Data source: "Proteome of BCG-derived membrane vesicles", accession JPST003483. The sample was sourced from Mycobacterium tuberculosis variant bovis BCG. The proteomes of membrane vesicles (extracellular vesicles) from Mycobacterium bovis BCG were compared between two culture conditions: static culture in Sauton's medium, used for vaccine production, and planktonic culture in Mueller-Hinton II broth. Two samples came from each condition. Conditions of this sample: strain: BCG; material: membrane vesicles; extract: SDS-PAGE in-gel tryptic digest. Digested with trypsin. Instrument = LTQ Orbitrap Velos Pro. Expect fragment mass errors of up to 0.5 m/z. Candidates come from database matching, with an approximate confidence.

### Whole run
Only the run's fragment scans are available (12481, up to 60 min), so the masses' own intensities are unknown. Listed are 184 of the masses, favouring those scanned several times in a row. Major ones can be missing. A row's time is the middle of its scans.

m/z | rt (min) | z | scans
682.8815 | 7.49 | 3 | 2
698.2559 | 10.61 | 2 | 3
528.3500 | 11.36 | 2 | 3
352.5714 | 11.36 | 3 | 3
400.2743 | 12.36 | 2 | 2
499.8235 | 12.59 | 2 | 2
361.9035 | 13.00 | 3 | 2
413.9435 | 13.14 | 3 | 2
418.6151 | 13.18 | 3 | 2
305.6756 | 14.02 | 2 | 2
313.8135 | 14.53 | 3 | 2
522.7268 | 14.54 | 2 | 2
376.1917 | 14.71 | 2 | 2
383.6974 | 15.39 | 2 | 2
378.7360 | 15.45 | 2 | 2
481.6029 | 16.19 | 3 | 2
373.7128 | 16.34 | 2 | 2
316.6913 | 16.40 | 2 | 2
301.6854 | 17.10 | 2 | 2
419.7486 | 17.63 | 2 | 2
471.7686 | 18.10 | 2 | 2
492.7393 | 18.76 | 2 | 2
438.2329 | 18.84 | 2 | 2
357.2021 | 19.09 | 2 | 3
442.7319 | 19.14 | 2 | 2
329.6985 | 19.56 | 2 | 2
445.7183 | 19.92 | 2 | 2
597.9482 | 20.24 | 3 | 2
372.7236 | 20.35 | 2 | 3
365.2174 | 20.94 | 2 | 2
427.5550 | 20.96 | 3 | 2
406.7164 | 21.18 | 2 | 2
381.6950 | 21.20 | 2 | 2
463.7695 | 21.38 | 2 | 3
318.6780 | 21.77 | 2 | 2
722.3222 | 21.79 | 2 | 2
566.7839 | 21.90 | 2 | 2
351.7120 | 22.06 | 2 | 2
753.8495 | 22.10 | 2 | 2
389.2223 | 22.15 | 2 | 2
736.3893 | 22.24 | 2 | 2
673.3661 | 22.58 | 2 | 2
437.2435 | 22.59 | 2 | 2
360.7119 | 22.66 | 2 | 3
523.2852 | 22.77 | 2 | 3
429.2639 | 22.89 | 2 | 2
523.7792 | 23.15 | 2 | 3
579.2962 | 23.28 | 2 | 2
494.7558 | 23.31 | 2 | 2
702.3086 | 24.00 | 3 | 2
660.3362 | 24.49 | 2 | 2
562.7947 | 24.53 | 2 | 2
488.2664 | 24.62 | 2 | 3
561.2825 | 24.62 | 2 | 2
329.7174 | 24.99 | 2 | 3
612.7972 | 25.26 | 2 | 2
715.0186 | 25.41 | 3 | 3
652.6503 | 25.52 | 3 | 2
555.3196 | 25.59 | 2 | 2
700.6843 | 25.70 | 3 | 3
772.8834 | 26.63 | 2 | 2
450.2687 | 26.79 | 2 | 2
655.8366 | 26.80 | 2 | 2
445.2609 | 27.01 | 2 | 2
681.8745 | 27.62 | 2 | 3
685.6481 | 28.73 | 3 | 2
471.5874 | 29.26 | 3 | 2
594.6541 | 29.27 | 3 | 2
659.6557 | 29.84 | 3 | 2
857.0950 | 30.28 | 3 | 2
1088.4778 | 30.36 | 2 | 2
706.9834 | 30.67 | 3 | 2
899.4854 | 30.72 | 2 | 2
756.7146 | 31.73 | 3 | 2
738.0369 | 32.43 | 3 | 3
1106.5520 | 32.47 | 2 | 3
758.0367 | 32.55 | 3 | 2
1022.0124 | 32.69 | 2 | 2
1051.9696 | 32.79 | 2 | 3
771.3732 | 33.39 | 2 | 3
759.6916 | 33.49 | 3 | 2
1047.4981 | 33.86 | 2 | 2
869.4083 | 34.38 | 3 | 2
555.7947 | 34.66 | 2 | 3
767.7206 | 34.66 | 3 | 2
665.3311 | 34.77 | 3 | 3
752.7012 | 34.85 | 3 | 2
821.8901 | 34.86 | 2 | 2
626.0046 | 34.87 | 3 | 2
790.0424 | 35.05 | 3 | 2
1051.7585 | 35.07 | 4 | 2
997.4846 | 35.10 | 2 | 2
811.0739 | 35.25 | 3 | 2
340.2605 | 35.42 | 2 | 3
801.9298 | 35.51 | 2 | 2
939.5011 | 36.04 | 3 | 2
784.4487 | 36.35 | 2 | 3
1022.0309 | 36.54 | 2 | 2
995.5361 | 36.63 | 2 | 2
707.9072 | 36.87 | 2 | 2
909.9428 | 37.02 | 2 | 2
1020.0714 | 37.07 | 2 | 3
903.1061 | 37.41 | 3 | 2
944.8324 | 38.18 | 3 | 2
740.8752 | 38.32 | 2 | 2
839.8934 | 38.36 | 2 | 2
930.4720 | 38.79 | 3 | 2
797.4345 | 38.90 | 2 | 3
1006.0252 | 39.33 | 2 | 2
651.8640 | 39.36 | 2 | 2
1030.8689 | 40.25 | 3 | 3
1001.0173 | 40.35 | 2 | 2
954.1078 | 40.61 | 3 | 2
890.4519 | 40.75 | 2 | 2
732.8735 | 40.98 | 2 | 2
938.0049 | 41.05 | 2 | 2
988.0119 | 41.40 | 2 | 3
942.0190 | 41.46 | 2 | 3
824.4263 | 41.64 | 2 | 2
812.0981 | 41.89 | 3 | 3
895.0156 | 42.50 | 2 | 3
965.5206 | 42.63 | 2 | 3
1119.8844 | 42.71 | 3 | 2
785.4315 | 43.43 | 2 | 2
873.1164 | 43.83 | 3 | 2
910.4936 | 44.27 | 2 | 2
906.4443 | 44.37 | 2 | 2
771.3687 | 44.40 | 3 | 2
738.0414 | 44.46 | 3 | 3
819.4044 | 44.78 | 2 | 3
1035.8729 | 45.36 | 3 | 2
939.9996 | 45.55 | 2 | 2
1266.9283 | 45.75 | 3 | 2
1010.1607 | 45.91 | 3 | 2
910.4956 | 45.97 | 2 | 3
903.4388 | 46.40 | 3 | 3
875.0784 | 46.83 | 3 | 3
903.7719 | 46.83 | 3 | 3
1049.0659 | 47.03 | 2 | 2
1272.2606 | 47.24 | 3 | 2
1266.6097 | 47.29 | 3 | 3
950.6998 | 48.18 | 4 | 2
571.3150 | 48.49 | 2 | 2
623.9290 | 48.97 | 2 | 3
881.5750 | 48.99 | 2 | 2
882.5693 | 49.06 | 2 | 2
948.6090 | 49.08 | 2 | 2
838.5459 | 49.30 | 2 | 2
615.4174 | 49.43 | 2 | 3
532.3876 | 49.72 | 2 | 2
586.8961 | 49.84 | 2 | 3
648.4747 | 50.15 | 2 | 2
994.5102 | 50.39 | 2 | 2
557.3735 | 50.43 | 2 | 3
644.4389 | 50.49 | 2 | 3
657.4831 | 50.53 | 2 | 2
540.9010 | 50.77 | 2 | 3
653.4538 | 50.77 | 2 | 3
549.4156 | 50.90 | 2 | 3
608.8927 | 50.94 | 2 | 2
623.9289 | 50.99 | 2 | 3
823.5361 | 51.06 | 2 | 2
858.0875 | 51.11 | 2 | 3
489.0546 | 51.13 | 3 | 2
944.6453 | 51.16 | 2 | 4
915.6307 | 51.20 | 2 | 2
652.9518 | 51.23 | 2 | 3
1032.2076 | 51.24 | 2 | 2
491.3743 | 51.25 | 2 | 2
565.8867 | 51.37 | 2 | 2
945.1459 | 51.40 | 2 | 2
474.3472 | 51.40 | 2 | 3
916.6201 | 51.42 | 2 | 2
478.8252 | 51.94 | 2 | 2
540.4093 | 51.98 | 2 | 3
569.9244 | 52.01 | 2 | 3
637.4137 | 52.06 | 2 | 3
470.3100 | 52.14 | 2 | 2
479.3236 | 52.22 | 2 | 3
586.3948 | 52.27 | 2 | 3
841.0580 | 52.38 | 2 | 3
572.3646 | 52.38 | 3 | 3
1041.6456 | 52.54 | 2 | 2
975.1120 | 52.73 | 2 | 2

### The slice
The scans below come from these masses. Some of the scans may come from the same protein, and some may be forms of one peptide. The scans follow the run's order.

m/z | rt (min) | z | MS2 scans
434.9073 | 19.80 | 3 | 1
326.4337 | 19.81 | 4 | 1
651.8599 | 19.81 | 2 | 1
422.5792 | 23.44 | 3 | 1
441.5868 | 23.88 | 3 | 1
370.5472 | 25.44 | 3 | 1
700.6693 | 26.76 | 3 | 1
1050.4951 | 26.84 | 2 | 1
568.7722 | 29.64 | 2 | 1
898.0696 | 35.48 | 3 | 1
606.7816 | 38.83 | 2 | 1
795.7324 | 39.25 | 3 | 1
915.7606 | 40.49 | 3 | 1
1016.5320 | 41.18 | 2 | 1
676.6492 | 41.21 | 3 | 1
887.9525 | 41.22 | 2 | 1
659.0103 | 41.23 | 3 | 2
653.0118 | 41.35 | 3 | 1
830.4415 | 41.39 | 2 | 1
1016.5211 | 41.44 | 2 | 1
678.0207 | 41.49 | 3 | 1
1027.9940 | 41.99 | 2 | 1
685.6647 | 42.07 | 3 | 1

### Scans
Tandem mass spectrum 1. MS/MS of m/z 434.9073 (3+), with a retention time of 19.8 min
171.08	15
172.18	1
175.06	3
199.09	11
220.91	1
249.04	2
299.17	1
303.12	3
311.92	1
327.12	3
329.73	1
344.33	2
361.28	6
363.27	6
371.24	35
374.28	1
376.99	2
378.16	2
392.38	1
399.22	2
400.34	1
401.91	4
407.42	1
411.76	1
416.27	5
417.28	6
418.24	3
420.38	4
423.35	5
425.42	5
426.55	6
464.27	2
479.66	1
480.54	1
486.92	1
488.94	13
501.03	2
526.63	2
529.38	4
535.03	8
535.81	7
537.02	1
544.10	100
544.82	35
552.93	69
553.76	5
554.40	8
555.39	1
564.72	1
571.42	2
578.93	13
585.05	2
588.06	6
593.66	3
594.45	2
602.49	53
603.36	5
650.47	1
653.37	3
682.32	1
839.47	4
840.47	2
Peaks accounted for: 303.12 is y3 +GVK | 554.40 is y5 +NH | 653.37 is y6 +V | 839.47 is y7 +W | 420.38 is y7++ | 488.94 is y8++ +H | 552.93 is y9++ +Q | 602.49 is y10++ +V | 199.09 is b2 +VV | 501.03 is b8++ | 529.38 is b9++ +G | 578.93 is b10++ +V | 171.08 is a2 | 555.39 is y5 isotope | 840.47 is y7 isotope
Potential peptides:
- VVQHWVNHGVK | confident
Protein: Alpha-1,4-glucan:maltose-1-phosphate maltosyltransferase (glgE, P9WQ17)

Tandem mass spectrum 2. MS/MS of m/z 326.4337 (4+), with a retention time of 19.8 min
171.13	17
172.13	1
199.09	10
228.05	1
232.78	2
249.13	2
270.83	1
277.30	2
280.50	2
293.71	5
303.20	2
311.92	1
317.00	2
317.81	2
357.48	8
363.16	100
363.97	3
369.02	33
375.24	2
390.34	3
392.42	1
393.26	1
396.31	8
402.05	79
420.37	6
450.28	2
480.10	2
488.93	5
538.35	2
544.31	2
Same neutral mass as scan 1, at another charge and at about the same time. The peaks in common include that scan's b2, y7++ and y8++.
Peaks accounted for: 420.37 is y7++ | 488.93 is y8++ +H | 369.02 is y9+++ +Q | 402.05 is y10+++ +V | 199.09 is b2 +VV | 375.24 is b6++ | 171.13 is a2
Potential peptides:
- VVQHWVNHGVK | confident
Protein: Alpha-1,4-glucan:maltose-1-phosphate maltosyltransferase (glgE, P9WQ17)

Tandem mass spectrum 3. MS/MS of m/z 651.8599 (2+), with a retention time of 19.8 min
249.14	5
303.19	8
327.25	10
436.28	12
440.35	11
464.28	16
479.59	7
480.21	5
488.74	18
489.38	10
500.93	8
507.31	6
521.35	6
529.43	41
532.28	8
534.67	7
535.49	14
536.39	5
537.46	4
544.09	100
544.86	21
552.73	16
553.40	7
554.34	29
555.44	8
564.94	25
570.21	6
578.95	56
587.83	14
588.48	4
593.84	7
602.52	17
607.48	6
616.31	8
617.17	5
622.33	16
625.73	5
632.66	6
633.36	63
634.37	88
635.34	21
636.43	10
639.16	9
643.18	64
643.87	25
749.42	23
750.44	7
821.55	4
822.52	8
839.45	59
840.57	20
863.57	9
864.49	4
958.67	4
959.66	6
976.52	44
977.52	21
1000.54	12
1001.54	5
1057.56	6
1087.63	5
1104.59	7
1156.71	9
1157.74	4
The same neutral mass as scan 1, at another charge and at about the same time. Recurring here: that scan's b9++, b10++, y3, y5, y7, y8++, y9++ and y10++.
Peaks accounted for: 303.19 is y3 +GVK | 440.35 is y4 +H | 554.34 is y5 +N | 839.45 is y7 +WV | 976.52 is y8 +H | 488.74 is y8++ | 1104.59 is y9 +Q | 552.73 is y9++ | 602.52 is y10++ +V | 327.25 is b3 +VVQ | 464.28 is b4 +H | 749.42 is b6 +WV | 863.57 is b7 +N | 1000.54 is b8 +H | 1057.56 is b9 +G | 529.43 is b9++ | 1156.71 is b10 +V | 578.95 is b10++ | 821.55 is y7-H2O | 822.52 is y7-NH3 | 1087.63 is y9-NH3 | 633.36 is b5-NH3 | 436.28 is a4 | 622.33 is a5 | 643.18 is prec-H2O++ | 555.44 is y5 isotope | 750.44 is b6 isotope | 840.57 is y7 isotope | 864.49 is b7 isotope | 977.52 is y8 isotope | 1001.54 is b8 isotope | 1157.74 is b10 isotope
Potential peptides:
- VVQHWVNHGVK | confident
Protein: Alpha-1,4-glucan:maltose-1-phosphate maltosyltransferase (glgE, P9WQ17)

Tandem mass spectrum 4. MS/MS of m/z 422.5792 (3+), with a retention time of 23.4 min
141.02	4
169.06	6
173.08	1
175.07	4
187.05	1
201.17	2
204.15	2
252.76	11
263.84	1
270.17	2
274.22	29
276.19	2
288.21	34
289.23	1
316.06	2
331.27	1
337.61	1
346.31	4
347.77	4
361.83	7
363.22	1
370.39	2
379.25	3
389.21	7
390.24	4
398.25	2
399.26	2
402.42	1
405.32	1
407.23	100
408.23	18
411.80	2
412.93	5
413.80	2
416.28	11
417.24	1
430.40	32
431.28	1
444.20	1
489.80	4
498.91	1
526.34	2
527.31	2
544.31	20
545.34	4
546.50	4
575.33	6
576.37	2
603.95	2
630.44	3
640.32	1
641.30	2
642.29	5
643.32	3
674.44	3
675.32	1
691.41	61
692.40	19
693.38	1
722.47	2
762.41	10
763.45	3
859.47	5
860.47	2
Peaks accounted for: 175.07 is y1 +R | 288.21 is y2 +L | 416.28 is y3 +Q | 544.31 is y4 +Q | 691.41 is y5 +F | 346.31 is y5++ | 762.41 is y6 +A | 859.47 is y7 +P | 430.40 is y7++ | 407.23 is b3 +RLH | 204.15 is b3++ | 252.76 is b4++ +P | 575.33 is b5 +A | 361.83 is b6++ +F | 399.26 is y3-NH3 | 527.31 is y4-NH3 | 389.21 is b3-H2O | 379.25 is a3 | 408.23 is b3 isotope | 417.24 is y3 isotope | 545.34 is y4 isotope | 576.37 is b5 isotope | 692.40 is y5 isotope | 763.45 is y6 isotope | 860.47 is y7 isotope
Potential peptides:
- RLHPAFQQLR | confident
Protein: Alpha-1,4-glucan:maltose-1-phosphate maltosyltransferase (glgE, P9WQ17)

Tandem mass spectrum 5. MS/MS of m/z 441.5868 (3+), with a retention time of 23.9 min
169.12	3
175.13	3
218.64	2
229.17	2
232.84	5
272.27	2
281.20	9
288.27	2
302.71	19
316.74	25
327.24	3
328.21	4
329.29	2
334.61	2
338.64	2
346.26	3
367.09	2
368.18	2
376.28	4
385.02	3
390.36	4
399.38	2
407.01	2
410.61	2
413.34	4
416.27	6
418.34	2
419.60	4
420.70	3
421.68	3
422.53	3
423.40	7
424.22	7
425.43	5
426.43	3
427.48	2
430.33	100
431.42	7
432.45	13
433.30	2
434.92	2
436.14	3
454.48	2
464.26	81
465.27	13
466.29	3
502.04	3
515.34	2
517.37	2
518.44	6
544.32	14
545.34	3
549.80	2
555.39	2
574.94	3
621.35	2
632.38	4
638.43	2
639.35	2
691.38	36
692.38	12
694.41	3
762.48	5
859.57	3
Relative to scan 4, this peptide measures about 57.02 Da heavier. The peaks in common include scan 4's y1, y2, y3, y4, y5, y6, y7 and y7++. Shifted by that mass, divided by the ion's charge: that scan's b3 to 464.26, b4++ to 281.20, b5 to 632.38, b6++ to 390.36.
Peaks accounted for: 175.13 is y1 +R | 288.27 is y2 +L | 416.27 is y3 +Q | 544.32 is y4 +Q | 691.38 is y5 +F | 762.48 is y6 +A | 859.57 is y7 +P | 430.33 is y7++ | 555.39 is y9++ +LH | 327.24 is b2 +(+57.02)-RL | 464.26 is b3 +H | 281.20 is b4++ +P | 632.38 is b5 +A | 316.74 is b5++ | 390.36 is b6++ +F | 574.94 is b9++ +QQL | 465.27 is b3 isotope | 545.34 is y4 isotope | 692.38 is y5 isotope
Potential peptides:
- (+57.02)-RLHPAFQQLR | probable
Protein: Alpha-1,4-glucan:maltose-1-phosphate maltosyltransferase (glgE, P9WQ17)

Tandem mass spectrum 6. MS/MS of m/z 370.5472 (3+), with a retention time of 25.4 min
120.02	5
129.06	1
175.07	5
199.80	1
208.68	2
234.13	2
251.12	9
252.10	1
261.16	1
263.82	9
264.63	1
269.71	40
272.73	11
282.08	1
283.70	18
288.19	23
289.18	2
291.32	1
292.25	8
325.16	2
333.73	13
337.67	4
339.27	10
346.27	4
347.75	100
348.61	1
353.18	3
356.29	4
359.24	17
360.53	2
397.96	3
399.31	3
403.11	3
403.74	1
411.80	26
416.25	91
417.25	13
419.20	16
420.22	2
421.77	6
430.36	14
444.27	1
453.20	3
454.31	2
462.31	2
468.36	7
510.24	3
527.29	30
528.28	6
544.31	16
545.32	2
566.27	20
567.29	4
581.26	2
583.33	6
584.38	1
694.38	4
Relative to scan 4, the neutral mass is about 156.10 Da lighter. Recurring here: that scan's y1, y2, y3, y4, y5++ and y7++. Moved by the same mass, divided by the ion's charge: that scan's b3 to 251.12 (b2 here), b5 to 419.20 (b4 here), b6++ to 283.70 (b5++ here).
Peaks accounted for: 175.07 is y1 +R | 288.19 is y2 +L | 416.25 is y3 +Q | 208.68 is y3++ | 544.31 is y4 +Q | 272.73 is y4++ | 346.27 is y5++ +F | 430.36 is y7++ +PA | 251.12 is b2 +LH | 419.20 is b4 +PA | 566.27 is b5 +F | 283.70 is b5++ | 694.38 is b6 +Q | 347.75 is b6++ | 411.80 is b7++ +Q | 468.36 is b8++ +L | 527.29 is y4-NH3 | 120.02 is immonium F | 417.25 is y3 isotope | 420.22 is b4 isotope | 528.28 is y4-NH3 isotope | 545.32 is y4 isotope | 567.29 is b5 isotope
Potential peptides:
- LHPAFQQLR | confident
Protein: Alpha-1,4-glucan:maltose-1-phosphate maltosyltransferase (glgE, P9WQ17)

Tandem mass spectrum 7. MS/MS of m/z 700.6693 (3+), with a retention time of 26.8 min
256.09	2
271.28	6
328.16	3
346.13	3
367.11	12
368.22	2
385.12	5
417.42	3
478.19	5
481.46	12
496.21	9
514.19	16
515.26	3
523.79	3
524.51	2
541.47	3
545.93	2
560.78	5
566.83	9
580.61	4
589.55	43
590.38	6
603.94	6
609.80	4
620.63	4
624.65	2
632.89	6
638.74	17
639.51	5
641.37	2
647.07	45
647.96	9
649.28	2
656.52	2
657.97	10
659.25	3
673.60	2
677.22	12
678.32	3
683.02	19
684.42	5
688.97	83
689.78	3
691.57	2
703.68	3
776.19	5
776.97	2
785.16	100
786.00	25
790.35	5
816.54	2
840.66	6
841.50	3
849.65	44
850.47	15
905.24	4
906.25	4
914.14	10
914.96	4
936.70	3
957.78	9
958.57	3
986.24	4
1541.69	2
Peaks accounted for: 541.47 is y4 | 271.28 is y4++ | 417.42 is y6++ +YE | 481.46 is y7++ +K | 545.93 is y8++ +E | 589.55 is y9++ +S | 647.07 is y10++ +D | 703.68 is y11++ +L | 785.16 is y12++ +Y | 849.65 is y13++ +E | 566.83 is y13+++ | 914.14 is y14++ +E | 957.78 is y15++ +S | 986.24 is y16++ +G | 657.97 is y16+++ | 256.09 is b3-H2O | 385.12 is b4-H2O | 514.19 is b5-H2O | 677.22 is b6-H2O | 790.35 is b7-H2O | 1541.69 is b13-H2O | 638.74 is y15+++ or y10-NH3++ | 515.26 is b5-H2O isotope | 678.32 is b6-H2O isotope
Potential peptides:
- EGSEEYLDSEKYELRPR | confident
Protein: Alpha-1,4-glucan:maltose-1-phosphate maltosyltransferase (glgE, P9WQ17)

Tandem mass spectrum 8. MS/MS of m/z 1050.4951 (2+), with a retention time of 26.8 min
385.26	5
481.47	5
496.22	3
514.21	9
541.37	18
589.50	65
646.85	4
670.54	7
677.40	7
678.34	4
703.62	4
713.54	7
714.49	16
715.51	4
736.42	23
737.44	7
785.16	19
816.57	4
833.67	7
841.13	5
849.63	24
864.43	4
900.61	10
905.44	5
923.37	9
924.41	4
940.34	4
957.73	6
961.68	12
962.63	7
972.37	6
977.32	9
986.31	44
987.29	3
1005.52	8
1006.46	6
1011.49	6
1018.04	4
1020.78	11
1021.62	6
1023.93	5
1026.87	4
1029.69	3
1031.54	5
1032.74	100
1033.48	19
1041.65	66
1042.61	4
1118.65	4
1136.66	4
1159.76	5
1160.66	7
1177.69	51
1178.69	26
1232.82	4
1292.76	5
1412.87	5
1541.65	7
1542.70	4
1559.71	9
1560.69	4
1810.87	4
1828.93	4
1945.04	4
The same neutral mass as scan 7, at another charge and at about the same time. Shared peaks include scan 7's y4, y9++, y10++, y11++, y12++, y13++, y15++ and y16++.
Peaks accounted for: 541.37 is y4 | 670.54 is y5 +E | 833.67 is y6 +Y | 961.68 is y7 +K | 1177.69 is y9 +SE | 589.50 is y9++ | 1292.76 is y10 +D | 646.85 is y10++ | 703.62 is y11++ +L | 785.16 is y12++ +Y | 849.63 is y13++ +E | 957.73 is y15++ +SE | 986.31 is y16++ +G | 923.37 is b8 | 1559.71 is b13 | 1828.93 is b15 +LR | 816.57 is y6-NH3 | 1159.76 is y9-H2O | 1160.66 is y9-NH3 | 977.32 is y16-H2O++ | 385.26 is b4-H2O | 514.21 is b5-H2O | 677.40 is b6-H2O | 905.44 is b8-H2O | 1541.65 is b13-H2O | 1810.87 is b15-H2O | 1041.65 is prec-H2O++ | 924.41 is b8 isotope | 962.63 is y7 isotope | 1178.69 is y9 isotope | 1560.69 is b13 isotope
Potential peptides:
- EGSEEYLDSEKYELRPR | confident
Protein: Alpha-1,4-glucan:maltose-1-phosphate maltosyltransferase (glgE, P9WQ17)

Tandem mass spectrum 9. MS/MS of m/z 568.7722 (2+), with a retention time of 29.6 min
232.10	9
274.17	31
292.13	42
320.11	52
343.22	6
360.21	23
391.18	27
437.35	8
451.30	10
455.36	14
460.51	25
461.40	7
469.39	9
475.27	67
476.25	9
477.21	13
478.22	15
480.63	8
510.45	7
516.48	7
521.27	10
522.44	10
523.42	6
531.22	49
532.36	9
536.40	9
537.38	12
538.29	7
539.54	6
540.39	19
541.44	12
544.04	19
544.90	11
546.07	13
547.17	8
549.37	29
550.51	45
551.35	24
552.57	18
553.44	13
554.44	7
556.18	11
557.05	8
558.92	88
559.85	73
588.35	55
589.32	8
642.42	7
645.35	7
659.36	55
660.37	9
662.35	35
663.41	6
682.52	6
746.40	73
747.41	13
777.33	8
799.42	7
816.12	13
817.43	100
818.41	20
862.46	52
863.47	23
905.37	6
Peaks accounted for: 232.10 is y2 +GR | 360.21 is y3 +Q | 475.27 is y4 +D | 588.35 is y5 +L | 659.36 is y6 +A | 746.40 is y7 +S | 817.43 is y8 +A | 320.11 is b2 +(+57.02)-DF | 391.18 is b3 +A | 478.22 is b4 +S | 549.37 is b5 +A | 662.35 is b6 +L | 777.33 is b7 +D | 905.37 is b8 +Q | 343.22 is y3-NH3 | 642.42 is y6-NH3 | 799.42 is y8-H2O | 531.22 is b5-H2O | 645.35 is b6-NH3 | 292.13 is a2 | 521.27 is a5 | 476.25 is y4 isotope | 532.36 is b5-H2O isotope | 589.32 is y5 isotope | 660.37 is y6 isotope | 663.41 is b6 isotope | 747.41 is y7 isotope | 818.41 is y8 isotope
Potential peptides:
- (+57.02)-DFASALDQGR | possible
- D(+57.02)FASALDQGR | unlikely
Too few site-determining ions to place the modification firmly.
Protein: Alpha-1,4-glucan:maltose-1-phosphate maltosyltransferase (glgE, P9WQ17), if the peptide is right

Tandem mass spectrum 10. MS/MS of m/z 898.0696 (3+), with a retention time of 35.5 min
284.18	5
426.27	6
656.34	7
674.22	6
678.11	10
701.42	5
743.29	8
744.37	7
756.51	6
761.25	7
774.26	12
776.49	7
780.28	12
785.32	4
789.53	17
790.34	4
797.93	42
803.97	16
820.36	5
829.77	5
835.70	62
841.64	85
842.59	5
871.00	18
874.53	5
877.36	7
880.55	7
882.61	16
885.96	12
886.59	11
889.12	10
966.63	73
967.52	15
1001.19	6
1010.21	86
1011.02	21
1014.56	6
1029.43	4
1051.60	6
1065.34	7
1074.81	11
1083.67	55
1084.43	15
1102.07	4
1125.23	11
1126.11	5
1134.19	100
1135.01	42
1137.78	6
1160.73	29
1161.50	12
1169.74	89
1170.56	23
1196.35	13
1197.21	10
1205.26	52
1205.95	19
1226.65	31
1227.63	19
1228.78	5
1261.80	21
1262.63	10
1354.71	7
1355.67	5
Peaks accounted for: 701.42 is y5 | 789.53 is y12++ | 882.61 is y13++ +W | 966.63 is y15++ +PA | 1010.21 is y16++ +S | 1083.67 is y17++ +M(+15.99) | 1134.19 is y18++ +T | 756.51 is y18+++ | 1169.74 is y19++ +A | 1205.26 is y20++ +A | 803.97 is y20+++ | 1261.80 is y21++ +L | 284.18 is b3 +AVL | 426.27 is b5 +AA | 674.22 is b7 +TM(+15.99) | 1125.23 is y18-H2O++ | 1160.73 is y19-H2O++ | 656.34 is b7-H2O | 743.29 is b8-H2O | 780.28 is y19+++ or y12-H2O++ | 841.64 is y21+++ or b16-H2O++ | 1196.35 is y20-H2O++ or y20-NH3++
Potential peptides:
- AVLAATM(+15.99)SPAWGM(+15.99)YC(+57.02)GYELFEHR | probable
Protein: Alpha-1,4-glucan:maltose-1-phosphate maltosyltransferase (glgE, P9WQ17)

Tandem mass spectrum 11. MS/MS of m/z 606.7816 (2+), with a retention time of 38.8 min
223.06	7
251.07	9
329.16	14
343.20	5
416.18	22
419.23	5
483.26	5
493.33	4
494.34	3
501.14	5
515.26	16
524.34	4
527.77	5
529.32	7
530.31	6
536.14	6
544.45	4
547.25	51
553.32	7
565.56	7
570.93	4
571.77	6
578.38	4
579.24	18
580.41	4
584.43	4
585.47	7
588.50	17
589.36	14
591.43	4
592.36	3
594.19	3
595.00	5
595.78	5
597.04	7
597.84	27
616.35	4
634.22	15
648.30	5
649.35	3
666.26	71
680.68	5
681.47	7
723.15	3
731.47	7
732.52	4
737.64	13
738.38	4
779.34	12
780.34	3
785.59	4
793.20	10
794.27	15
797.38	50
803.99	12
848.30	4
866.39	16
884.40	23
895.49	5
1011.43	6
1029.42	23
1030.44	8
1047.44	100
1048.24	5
Peaks accounted for: 329.16 is y2 +YF | 416.18 is y3 +S | 579.24 is y4 +Y | 666.26 is y5 +S | 794.27 is y6 +Q | 895.49 is y7 +T | 419.23 is b4 | 547.25 is b5 +Q | 634.22 is b6 +S | 797.38 is b7 +Y | 884.40 is b8 +S | 1047.44 is b9 +Y | 648.30 is y5-H2O | 529.32 is b5-H2O | 616.35 is b6-H2O | 779.34 is b7-H2O | 866.39 is b8-H2O | 1029.42 is b9-H2O | 597.84 is prec-H2O++ | 580.41 is y4 isotope | 1048.24 is b9 isotope
Potential peptides:
- LGFTQSYSYF | confident
Protein: Alpha-1,4-glucan:maltose-1-phosphate maltosyltransferase (glgE, P9WQ17)

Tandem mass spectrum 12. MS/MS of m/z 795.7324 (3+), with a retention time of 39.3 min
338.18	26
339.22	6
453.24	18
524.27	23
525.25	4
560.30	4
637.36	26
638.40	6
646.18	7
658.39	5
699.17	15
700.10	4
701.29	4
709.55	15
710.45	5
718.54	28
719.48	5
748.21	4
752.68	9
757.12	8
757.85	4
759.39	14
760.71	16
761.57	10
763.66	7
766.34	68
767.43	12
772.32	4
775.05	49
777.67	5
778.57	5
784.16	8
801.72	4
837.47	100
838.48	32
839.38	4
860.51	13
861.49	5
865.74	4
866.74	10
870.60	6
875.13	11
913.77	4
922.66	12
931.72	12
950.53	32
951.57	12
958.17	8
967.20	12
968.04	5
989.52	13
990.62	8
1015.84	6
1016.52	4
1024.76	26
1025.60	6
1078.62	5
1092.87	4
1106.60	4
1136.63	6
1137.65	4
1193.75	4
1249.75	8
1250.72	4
Peaks accounted for: 338.18 is y2 +YR | 453.24 is y3 +D | 524.27 is y4 +A | 637.36 is y5 +L | 766.34 is y6 +E | 837.47 is y7 +A | 950.53 is y8 +I | 1078.62 is y9 +Q | 1249.75 is y11 +GN | 699.17 is y12++ +F | 870.60 is y15++ +LTE | 759.39 is b6 | 860.51 is b7 +T | 989.52 is b8 +E | 1136.63 is b9 +F | 1193.75 is b10 +G | 718.54 is b12++ +NQ | 775.05 is b13++ +I | 875.13 is b15++ +AE | 931.72 is b16++ +L | 967.20 is b17++ +A | 1024.76 is b18++ +D | 709.55 is b12-H2O++ | 922.66 is b16-H2O++ | 958.17 is b17-H2O++ | 525.25 is y4 isotope | 638.40 is y5 isotope | 767.43 is y6 isotope | 838.48 is y7 isotope | 951.57 is y8 isotope | 990.62 is b8 isotope | 1137.65 is b9 isotope | 1250.72 is y11 isotope
Potential peptides:
- TTKWELTEFGNQIAELADYR | confident
Protein: Alpha-1,4-glucan:maltose-1-phosphate maltosyltransferase (glgE, P9WQ17)

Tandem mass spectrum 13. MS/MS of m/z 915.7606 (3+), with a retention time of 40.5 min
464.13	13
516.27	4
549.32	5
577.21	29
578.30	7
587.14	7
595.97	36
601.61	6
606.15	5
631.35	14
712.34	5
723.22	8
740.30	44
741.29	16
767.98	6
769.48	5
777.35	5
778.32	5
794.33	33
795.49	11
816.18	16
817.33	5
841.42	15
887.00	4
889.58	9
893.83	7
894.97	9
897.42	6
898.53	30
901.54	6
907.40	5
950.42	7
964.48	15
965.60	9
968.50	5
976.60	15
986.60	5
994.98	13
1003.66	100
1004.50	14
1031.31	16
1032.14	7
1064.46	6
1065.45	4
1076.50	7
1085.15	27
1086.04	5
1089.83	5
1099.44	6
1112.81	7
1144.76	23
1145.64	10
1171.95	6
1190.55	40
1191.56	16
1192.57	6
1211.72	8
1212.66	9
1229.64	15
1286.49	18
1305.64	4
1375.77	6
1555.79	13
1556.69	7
Peaks accounted for: 516.27 is y4 | 631.35 is y5 +D | 794.33 is y6 +Y | 907.40 is y7 +L | 964.48 is y8 +G | 1190.55 is y10 +PE | 595.97 is y10++ | 1305.64 is y11 +D | 767.98 is y13++ +DN | 841.42 is y14++ +F | 898.53 is y15++ +N | 1003.66 is y17++ +PL | 1085.15 is y18++ +Y | 464.13 is b3 +(+57.02)-YQD | 577.21 is b4 +I | 740.30 is b5 +Y | 950.42 is b7 +PL | 1064.46 is b8 +N | 976.60 is b16++ | 1229.64 is b20++ | 1286.49 is b21++ +L | 777.35 is y6-NH3 | 723.22 is b5-NH3 | 769.48 is b12-H2O++ | 889.58 is y15-H2O++ or y7-H2O | 578.30 is b4 isotope | 741.29 is b5 isotope | 795.49 is y6 isotope | 965.60 is y8 isotope | 1065.45 is b8 isotope | 1191.56 is y10 isotope
Potential peptides:
- (+57.02)-YQDIYPLNFDNDPEGLYDEVLR | likely
Protein: Alpha-1,4-glucan:maltose-1-phosphate maltosyltransferase (glgE, P9WQ17), if the peptide is right

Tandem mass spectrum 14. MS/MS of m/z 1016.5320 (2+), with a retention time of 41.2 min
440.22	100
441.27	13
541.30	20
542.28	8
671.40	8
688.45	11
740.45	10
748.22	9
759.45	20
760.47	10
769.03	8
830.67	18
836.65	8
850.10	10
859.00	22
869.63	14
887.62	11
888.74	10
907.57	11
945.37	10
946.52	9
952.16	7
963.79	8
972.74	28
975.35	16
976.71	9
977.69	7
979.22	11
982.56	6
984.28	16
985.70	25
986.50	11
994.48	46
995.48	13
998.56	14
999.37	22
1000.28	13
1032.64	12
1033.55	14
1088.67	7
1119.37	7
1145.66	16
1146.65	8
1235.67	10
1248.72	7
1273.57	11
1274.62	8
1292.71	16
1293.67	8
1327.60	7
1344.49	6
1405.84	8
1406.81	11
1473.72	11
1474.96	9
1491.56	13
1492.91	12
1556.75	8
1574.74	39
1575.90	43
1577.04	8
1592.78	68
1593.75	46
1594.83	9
Peaks accounted for: none
Potential peptides: no peptide assigned

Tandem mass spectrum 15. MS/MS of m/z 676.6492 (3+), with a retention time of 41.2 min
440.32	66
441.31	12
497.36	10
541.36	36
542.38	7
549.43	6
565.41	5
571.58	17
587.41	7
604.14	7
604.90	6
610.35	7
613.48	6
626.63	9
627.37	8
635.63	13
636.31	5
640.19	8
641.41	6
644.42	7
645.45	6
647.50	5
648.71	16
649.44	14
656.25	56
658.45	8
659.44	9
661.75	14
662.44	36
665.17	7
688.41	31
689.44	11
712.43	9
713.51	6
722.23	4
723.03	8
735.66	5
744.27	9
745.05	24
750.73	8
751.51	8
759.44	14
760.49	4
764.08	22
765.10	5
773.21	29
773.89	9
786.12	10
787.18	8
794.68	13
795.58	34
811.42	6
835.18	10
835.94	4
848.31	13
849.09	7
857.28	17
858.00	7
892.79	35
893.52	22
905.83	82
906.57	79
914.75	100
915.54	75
Peaks accounted for: 440.32 is y4 | 541.36 is y5 +T | 688.41 is y6 +F | 759.44 is y7 +A | 571.58 is y10++ +LSE(+52.91) | 857.28 is y15++ | 914.75 is y16++ +D | 627.37 is b6 | 744.27 is b13++ | 786.12 is b14-H2O++ | 712.43 is a7 | 441.31 is y4 isotope | 542.38 is y5 isotope | 689.44 is y6 isotope | 760.49 is y7 isotope
Potential peptides:
- TVDPDVLFLSEAFTPPAR with an iron(III) ion in place of three protons (+52.911 Da); the site is not settled | probable
Protein: Alpha-1,4-glucan:maltose-1-phosphate maltosyltransferase (glgE, P9WQ17)

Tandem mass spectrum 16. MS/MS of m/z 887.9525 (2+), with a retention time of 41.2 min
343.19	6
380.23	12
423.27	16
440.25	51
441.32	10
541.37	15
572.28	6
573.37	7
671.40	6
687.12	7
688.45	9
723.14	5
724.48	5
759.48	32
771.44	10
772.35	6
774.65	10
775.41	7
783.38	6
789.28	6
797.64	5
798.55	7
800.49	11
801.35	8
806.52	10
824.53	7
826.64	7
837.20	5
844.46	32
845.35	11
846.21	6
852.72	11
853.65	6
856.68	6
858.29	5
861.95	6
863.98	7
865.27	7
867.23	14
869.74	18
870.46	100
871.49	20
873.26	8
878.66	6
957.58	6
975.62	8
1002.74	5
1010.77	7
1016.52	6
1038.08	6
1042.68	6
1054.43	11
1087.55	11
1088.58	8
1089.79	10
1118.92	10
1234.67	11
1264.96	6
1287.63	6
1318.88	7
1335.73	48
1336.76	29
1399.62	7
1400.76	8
Compared with scan 15, this peptide measures about 253.04 Da lighter. The peaks in common include scan 15's y4, y5, y6 and y7.
Peaks accounted for: 343.19 is y3 +PAR | 440.25 is y4 +P | 541.37 is y5 +T | 688.45 is y6 +F | 759.48 is y7 +A | 975.62 is y9 +SE | 724.48 is y13++ | 800.49 is b7 | 1016.52 is b9 +SE | 1087.55 is b10 +A | 1234.67 is b11 +F | 1335.73 is b12 +T | 423.27 is y4-NH3 | 671.40 is y6-NH3 | 957.58 is y9-H2O | 870.46 is y8-H2O or b8-NH3 | 441.32 is y4 isotope | 801.35 is b7 isotope | 1336.76 is b12 isotope
Potential peptides:
- DPDVLFLSEAFTPPAR | confident
Protein: Alpha-1,4-glucan:maltose-1-phosphate maltosyltransferase (glgE, P9WQ17)

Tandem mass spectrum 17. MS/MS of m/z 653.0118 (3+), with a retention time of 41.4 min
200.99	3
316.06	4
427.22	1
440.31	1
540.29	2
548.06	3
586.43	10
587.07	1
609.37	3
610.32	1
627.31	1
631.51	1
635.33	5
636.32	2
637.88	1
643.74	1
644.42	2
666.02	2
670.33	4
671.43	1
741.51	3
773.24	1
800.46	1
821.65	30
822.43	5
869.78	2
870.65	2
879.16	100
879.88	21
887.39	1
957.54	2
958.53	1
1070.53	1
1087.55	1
Peaks accounted for: 670.33 is y6 | 741.51 is y7 +A | 957.54 is y9 +SE | 1070.53 is y10 +L | 821.65 is y15++ | 879.16 is y16++ +D | 200.99 is b2 +TV | 316.06 is b3 +D | 1087.55 is b10 | 635.33 is b12-H2O++ | 671.43 is y6 isotope | 958.53 is y9 isotope
Potential peptides:
- TVDPDVLFLSEAFT(-18.01)PPAR | likely
- TVDPDVLFLSE(-18.01)AFTPPAR | unlikely
Too few site-determining ions to place the modification firmly.
Protein: Alpha-1,4-glucan:maltose-1-phosphate maltosyltransferase (glgE, P9WQ17)

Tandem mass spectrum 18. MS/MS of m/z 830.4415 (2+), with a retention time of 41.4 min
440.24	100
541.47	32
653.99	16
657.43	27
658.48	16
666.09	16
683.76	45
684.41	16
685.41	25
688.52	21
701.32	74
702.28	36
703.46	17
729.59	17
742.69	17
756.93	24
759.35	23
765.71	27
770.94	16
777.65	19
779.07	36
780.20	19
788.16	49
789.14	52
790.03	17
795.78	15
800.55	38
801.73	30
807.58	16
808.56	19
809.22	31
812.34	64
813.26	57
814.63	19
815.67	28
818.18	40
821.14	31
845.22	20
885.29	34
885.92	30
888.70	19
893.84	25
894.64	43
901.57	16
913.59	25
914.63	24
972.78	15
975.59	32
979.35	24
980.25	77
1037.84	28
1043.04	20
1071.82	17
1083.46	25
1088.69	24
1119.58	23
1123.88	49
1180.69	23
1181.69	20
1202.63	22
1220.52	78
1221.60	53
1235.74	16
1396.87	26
Compared with scan 16, the neutral mass is about 115.02 Da lighter. Recurring here: that scan's y4, y5, y6, y7 and y9. Moved by the same mass: scan 16's b7 to 685.41 (b6 here), b9 to 901.57 (b8 here), b11 to 1119.58 (b10 here), b12 to 1220.52 (b11 here).
Peaks accounted for: 440.24 is y4 | 541.47 is y5 +T | 688.52 is y6 +F | 759.35 is y7 +A | 888.70 is y8 +E | 975.59 is y9 +S | 1088.69 is y10 +L | 1235.74 is y11 +F | 685.41 is b6 | 901.57 is b8 +SE | 1119.58 is b10 +AF | 1220.52 is b11 +T | 1202.63 is b11-H2O | 1396.87 is b13-H2O | 657.43 is a6 | 821.14 is prec-H2O++ | 1221.60 is b11 isotope
Potential peptides:
- PDVLFLSEAFTPPAR | confident
Protein: Alpha-1,4-glucan:maltose-1-phosphate maltosyltransferase (glgE, P9WQ17)

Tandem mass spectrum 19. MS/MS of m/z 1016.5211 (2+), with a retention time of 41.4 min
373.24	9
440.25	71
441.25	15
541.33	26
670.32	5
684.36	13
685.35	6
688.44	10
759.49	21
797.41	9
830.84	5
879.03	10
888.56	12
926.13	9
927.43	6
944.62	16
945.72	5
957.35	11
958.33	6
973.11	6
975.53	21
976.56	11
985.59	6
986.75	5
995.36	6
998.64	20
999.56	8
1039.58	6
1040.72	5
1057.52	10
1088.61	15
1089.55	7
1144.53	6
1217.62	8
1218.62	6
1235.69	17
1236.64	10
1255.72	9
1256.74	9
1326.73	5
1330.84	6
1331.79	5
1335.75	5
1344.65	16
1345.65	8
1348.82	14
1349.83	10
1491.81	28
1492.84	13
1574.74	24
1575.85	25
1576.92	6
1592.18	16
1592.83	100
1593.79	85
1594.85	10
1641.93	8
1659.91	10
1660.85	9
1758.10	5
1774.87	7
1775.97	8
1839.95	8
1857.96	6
Compared with scan 15, the neutral mass is about 4.10 Da heavier. Shared peaks include that scan's y4, y5, y6 and y7.
Peaks accounted for: 440.25 is y4 | 541.33 is y5 +T | 688.44 is y6 +F | 759.49 is y7 +A | 888.56 is y8 +E | 975.53 is y9 +S | 1088.61 is y10 +L | 1235.69 is y11 +F | 1348.82 is y12 +L | 1659.91 is y15 +PDV | 1774.87 is y16 +D | 373.24 is b3 +(+57.02)-TVD | 684.36 is b6 +PDV | 797.41 is b7 +L | 944.62 is b8 +F | 1057.52 is b9 +L | 1144.53 is b10 +S | 1344.65 is b12 +EA | 1491.81 is b13 +F | 1592.83 is b14 +T | 1857.96 is b17 +PPA | 670.32 is y6-H2O | 1217.62 is y11-H2O | 1330.84 is y12-H2O | 1641.93 is y15-H2O | 879.03 is y16-H2O++ | 1039.58 is b9-H2O | 1255.72 is b11-H2O | 1326.73 is b12-H2O | 1574.74 is b14-H2O | 1839.95 is b17-H2O | 441.25 is y4 isotope | 685.35 is b6 isotope | 945.72 is b8 isotope | 976.56 is y9 isotope | 1040.72 is b9-H2O isotope | 1089.55 is y10 isotope | 1236.64 is y11 isotope | 1345.65 is b12 isotope | 1349.83 is y12 isotope | 1492.84 is b13 isotope | 1593.79 is b14 isotope | 1660.85 is y15 isotope | 1775.97 is y16 isotope
Potential peptides:
- (+57.02)-TVDPDVLFLSEAFTPPAR | likely
Protein: Alpha-1,4-glucan:maltose-1-phosphate maltosyltransferase (glgE, P9WQ17), if the peptide is right

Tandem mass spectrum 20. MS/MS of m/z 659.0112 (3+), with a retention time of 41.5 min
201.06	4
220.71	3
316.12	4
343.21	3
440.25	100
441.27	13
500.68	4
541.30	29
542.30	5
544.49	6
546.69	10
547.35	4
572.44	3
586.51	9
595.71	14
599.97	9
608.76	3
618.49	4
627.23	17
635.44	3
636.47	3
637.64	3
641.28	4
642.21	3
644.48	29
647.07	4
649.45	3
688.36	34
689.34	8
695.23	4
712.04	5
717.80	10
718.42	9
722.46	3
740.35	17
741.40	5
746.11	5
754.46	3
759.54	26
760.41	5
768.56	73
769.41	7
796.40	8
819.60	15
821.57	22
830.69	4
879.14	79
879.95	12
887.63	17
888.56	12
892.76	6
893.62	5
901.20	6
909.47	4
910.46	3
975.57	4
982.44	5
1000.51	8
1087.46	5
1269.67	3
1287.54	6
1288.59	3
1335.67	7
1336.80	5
Against scan 15, the neutral mass is about 52.91 Da lighter. The peaks in common include scan 15's b6, y4, y5 and y6. Shifted by that mass, divided by the ion's charge: that scan's b13++ to 717.80.
Peaks accounted for: 343.21 is y3 +PAR | 440.25 is y4 +P | 220.71 is y4++ | 541.30 is y5 +T | 688.36 is y6 +F | 975.57 is y9 +SEA | 618.49 is y11++ +FL | 201.06 is b2 +TV | 316.12 is b3 +D | 627.23 is b6 +PDV | 740.35 is b7 +L | 1000.51 is b9 +FL | 500.68 is b9++ | 1087.46 is b10 +S | 608.76 is b11++ +E | 1287.54 is b12 +A | 644.48 is b12++ | 717.80 is b13++ +F | 768.56 is b14++ +T | 901.20 is b17++ +PPA | 821.57 is y15-H2O++ | 879.14 is y16-H2O++ | 722.46 is b7-H2O | 599.97 is b11-H2O++ | 1269.67 is b12-H2O | 635.44 is b12-H2O++ | 759.54 is y7 or b14-H2O++ | 887.63 is b8 or y16++ | 441.27 is y4 isotope | 542.30 is y5 isotope | 689.34 is y6 isotope | 1288.59 is b12 isotope
Potential peptides:
- TVDPDVLFLSEAFTPPAR | confident
Protein: Alpha-1,4-glucan:maltose-1-phosphate maltosyltransferase (glgE, P9WQ17)

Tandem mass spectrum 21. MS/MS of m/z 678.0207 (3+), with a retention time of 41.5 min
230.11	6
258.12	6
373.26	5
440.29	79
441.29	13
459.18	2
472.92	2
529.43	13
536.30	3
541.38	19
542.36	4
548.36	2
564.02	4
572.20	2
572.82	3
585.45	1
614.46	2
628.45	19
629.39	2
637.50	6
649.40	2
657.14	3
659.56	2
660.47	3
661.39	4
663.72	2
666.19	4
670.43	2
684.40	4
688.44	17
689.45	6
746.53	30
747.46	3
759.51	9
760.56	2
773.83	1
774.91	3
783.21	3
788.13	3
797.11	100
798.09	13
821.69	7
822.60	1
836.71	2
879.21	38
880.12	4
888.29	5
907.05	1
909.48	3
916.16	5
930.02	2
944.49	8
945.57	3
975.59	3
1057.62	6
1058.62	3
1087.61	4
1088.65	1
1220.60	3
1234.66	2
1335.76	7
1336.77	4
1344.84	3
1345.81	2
Compared with scan 20, the neutral mass is about 57.03 Da heavier. The peaks in common include scan 20's y4, y5, y6 and y9. Moved by the same mass, divided by the ion's charge: that scan's b2 to 258.12, b3 to 373.26, b6 to 684.40, b9 to 1057.62, b9++ to 529.43.
Peaks accounted for: 440.29 is y4 | 541.38 is y5 +T | 688.44 is y6 +F | 759.51 is y7 +A | 975.59 is y9 +SE | 1088.65 is y10 +L | 258.12 is b2 +(+57.02)-TV | 373.26 is b3 +D | 684.40 is b6 +PDV | 944.49 is b8 +LF | 1057.62 is b9 +L | 529.43 is b9++ | 572.82 is b10++ +S | 637.50 is b11++ +E | 1344.84 is b12 +A | 746.53 is b13++ +F | 797.11 is b14++ +T | 670.43 is y6-H2O | 879.21 is y16-H2O++ | 628.45 is b11-H2O++ | 788.13 is b14-H2O++ | 230.11 is a2 | 441.29 is y4 isotope | 542.36 is y5 isotope | 689.45 is y6 isotope | 760.56 is y7 isotope | 945.57 is b8 isotope | 1058.62 is b9 isotope | 1345.81 is b12 isotope
Potential peptides:
- (+57.02)-TVDPDVLFLSEAFTPPAR | likely
Protein: Alpha-1,4-glucan:maltose-1-phosphate maltosyltransferase (glgE, P9WQ17), if the peptide is right

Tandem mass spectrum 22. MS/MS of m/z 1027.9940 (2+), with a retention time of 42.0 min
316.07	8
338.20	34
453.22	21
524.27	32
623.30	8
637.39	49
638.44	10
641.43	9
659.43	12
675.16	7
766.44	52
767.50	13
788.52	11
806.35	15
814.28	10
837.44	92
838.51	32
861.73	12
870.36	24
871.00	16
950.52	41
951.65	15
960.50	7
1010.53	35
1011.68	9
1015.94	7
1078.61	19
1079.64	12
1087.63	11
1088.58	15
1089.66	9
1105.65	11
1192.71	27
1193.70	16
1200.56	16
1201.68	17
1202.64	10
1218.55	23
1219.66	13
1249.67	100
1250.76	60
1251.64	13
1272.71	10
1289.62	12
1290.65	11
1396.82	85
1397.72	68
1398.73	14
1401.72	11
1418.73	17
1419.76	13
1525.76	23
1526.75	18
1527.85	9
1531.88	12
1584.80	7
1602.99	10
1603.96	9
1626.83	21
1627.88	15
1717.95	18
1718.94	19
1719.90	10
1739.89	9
Relative to scan 12, the neutral mass is about 330.20 Da lighter. Recurring here: scan 12's y3, y4, y5, y6, y7, y8, y9 and y11. Shifted by that mass: that scan's b8 to 659.43 (b5 here), b9 to 806.35 (b6 here).
Peaks accounted for: 338.20 is y2 +YR | 453.22 is y3 +D | 524.27 is y4 +A | 637.39 is y5 +L | 766.44 is y6 +E | 837.44 is y7 +A | 950.52 is y8 +I | 1078.61 is y9 +Q | 1192.71 is y10 +N | 1249.67 is y11 +G | 1396.82 is y12 +F | 1525.76 is y13 +E | 1626.83 is y14 +T | 1739.89 is y15 +L | 316.07 is b2 +WE | 659.43 is b5 +LTE | 806.35 is b6 +F | 1105.65 is b9 +GNQ | 1218.55 is b10 +I | 1289.62 is b11 +A | 1418.73 is b12 +E | 1531.88 is b13 +L | 1717.95 is b15 +AD | 641.43 is b5-H2O | 788.52 is b6-H2O | 960.50 is b8-NH3 | 1087.63 is b9-H2O | 1088.58 is b9-NH3 | 1200.56 is b10-H2O | 1201.68 is b10-NH3 | 1272.71 is b11-NH3 | 1401.72 is b12-NH3 | 1584.80 is b14-H2O | 638.44 is y5 isotope | 767.50 is y6 isotope | 838.51 is y7 isotope | 951.65 is y8 isotope | 1079.64 is y9 isotope | 1089.66 is b9-NH3 isotope | 1193.70 is y10 isotope | 1202.64 is b10-NH3 isotope | 1219.66 is b10 isotope | 1250.76 is y11 isotope | 1290.65 is b11 isotope | 1397.72 is y12 isotope | 1419.76 is b12 isotope | 1526.75 is y13 isotope | 1627.88 is y14 isotope | 1718.94 is b15 isotope
Potential peptides:
- WELTEFGNQIAELADYR | confident
Protein: Alpha-1,4-glucan:maltose-1-phosphate maltosyltransferase (glgE, P9WQ17)

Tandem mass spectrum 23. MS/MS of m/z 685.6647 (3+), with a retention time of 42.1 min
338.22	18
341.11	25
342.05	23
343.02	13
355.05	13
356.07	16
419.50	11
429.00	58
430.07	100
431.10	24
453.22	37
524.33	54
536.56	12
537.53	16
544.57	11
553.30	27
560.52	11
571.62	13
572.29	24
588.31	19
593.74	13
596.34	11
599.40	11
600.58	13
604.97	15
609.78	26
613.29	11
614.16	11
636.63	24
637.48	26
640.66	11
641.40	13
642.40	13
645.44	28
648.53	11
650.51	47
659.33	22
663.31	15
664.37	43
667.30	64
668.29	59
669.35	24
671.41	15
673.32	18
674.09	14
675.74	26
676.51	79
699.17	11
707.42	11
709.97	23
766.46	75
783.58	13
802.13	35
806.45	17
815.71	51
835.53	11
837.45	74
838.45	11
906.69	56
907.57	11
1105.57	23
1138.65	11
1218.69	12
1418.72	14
The same neutral mass as scan 22, at another charge and at about the same time. Recurring here: scan 22's b10, b12, y2, y3, y4, y5, y6 and y7.
Peaks accounted for: 338.22 is y2 +YR | 453.22 is y3 +D | 524.33 is y4 +A | 637.48 is y5 +L | 766.46 is y6 +E | 837.45 is y7 +A | 419.50 is y7++ | 699.17 is y12++ | 659.33 is b5 | 806.45 is b6 +F | 1105.57 is b9 +GNQ | 553.30 is b9++ | 1218.69 is b10 +I | 609.78 is b10++ | 645.44 is b11++ +A | 1418.72 is b12 +E | 709.97 is b12++ | 802.13 is b14++ +LA | 641.40 is b5-H2O | 838.45 is y7 isotope
Potential peptides:
- WELTEFGNQIAELADYR | confident
Protein: Alpha-1,4-glucan:maltose-1-phosphate maltosyltransferase (glgE, P9WQ17)

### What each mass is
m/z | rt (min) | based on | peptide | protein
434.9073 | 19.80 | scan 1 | VVQHWVNHGVK | glgE
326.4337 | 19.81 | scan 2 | VVQHWVNHGVK | glgE
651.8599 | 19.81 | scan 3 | VVQHWVNHGVK | glgE
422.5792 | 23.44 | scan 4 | RLHPAFQQLR | glgE
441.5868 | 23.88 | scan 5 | (+57.02)-RLHPAFQQLR | glgE
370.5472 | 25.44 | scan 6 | LHPAFQQLR | glgE
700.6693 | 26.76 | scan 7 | EGSEEYLDSEKYELRPR | glgE
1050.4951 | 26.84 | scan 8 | EGSEEYLDSEKYELRPR | glgE
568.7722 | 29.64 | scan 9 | (+57.02)-DFASALDQGR (uncertain) | glgE, if the peptide is right
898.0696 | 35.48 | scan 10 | AVLAATM(+15.99)SPAWGM(+15.99)YC(+57.02)GYELFEHR | glgE
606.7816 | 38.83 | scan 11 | LGFTQSYSYF | glgE
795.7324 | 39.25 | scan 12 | TTKWELTEFGNQIAELADYR | glgE
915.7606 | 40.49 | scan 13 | (+57.02)-YQDIYPLNFDNDPEGLYDEVLR (uncertain) | glgE, if the peptide is right
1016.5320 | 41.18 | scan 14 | unassigned | -
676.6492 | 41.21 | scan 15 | TVDPDVLFLSEAFTPPAR plus an iron(III) ion in place of three protons (+52.911 Da), site not determined | glgE
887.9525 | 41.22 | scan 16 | DPDVLFLSEAFTPPAR | glgE
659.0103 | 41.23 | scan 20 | TVDPDVLFLSEAFTPPAR | glgE
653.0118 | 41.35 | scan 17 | TVDPDVLFLSEAFT(-18.01)PPAR (site uncertain) | glgE
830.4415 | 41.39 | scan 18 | PDVLFLSEAFTPPAR | glgE
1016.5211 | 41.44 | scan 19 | (+57.02)-TVDPDVLFLSEAFTPPAR (uncertain) | glgE, if the peptide is right
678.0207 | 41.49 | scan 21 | (+57.02)-TVDPDVLFLSEAFTPPAR (uncertain) | glgE, if the peptide is right
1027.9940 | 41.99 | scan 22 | WELTEFGNQIAELADYR | glgE
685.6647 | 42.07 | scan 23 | WELTEFGNQIAELADYR | glgE

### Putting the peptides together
- Scans 1, 2, 3, 4, 5, 6, 7, 8, 10, 11, 12, 15, 16, 17, 18, 20, 22 and 23: 11 peptides of Alpha-1,4-glucan:maltose-1-phosphate maltosyltransferase (glgE, P9WQ17). These scans cover residues 403-413, 437-454, 461-470, 474-493, 521-543, 547-563 and 587-596 of its 701 residues. Scans 9, 13, 19 and 21 may belong here too.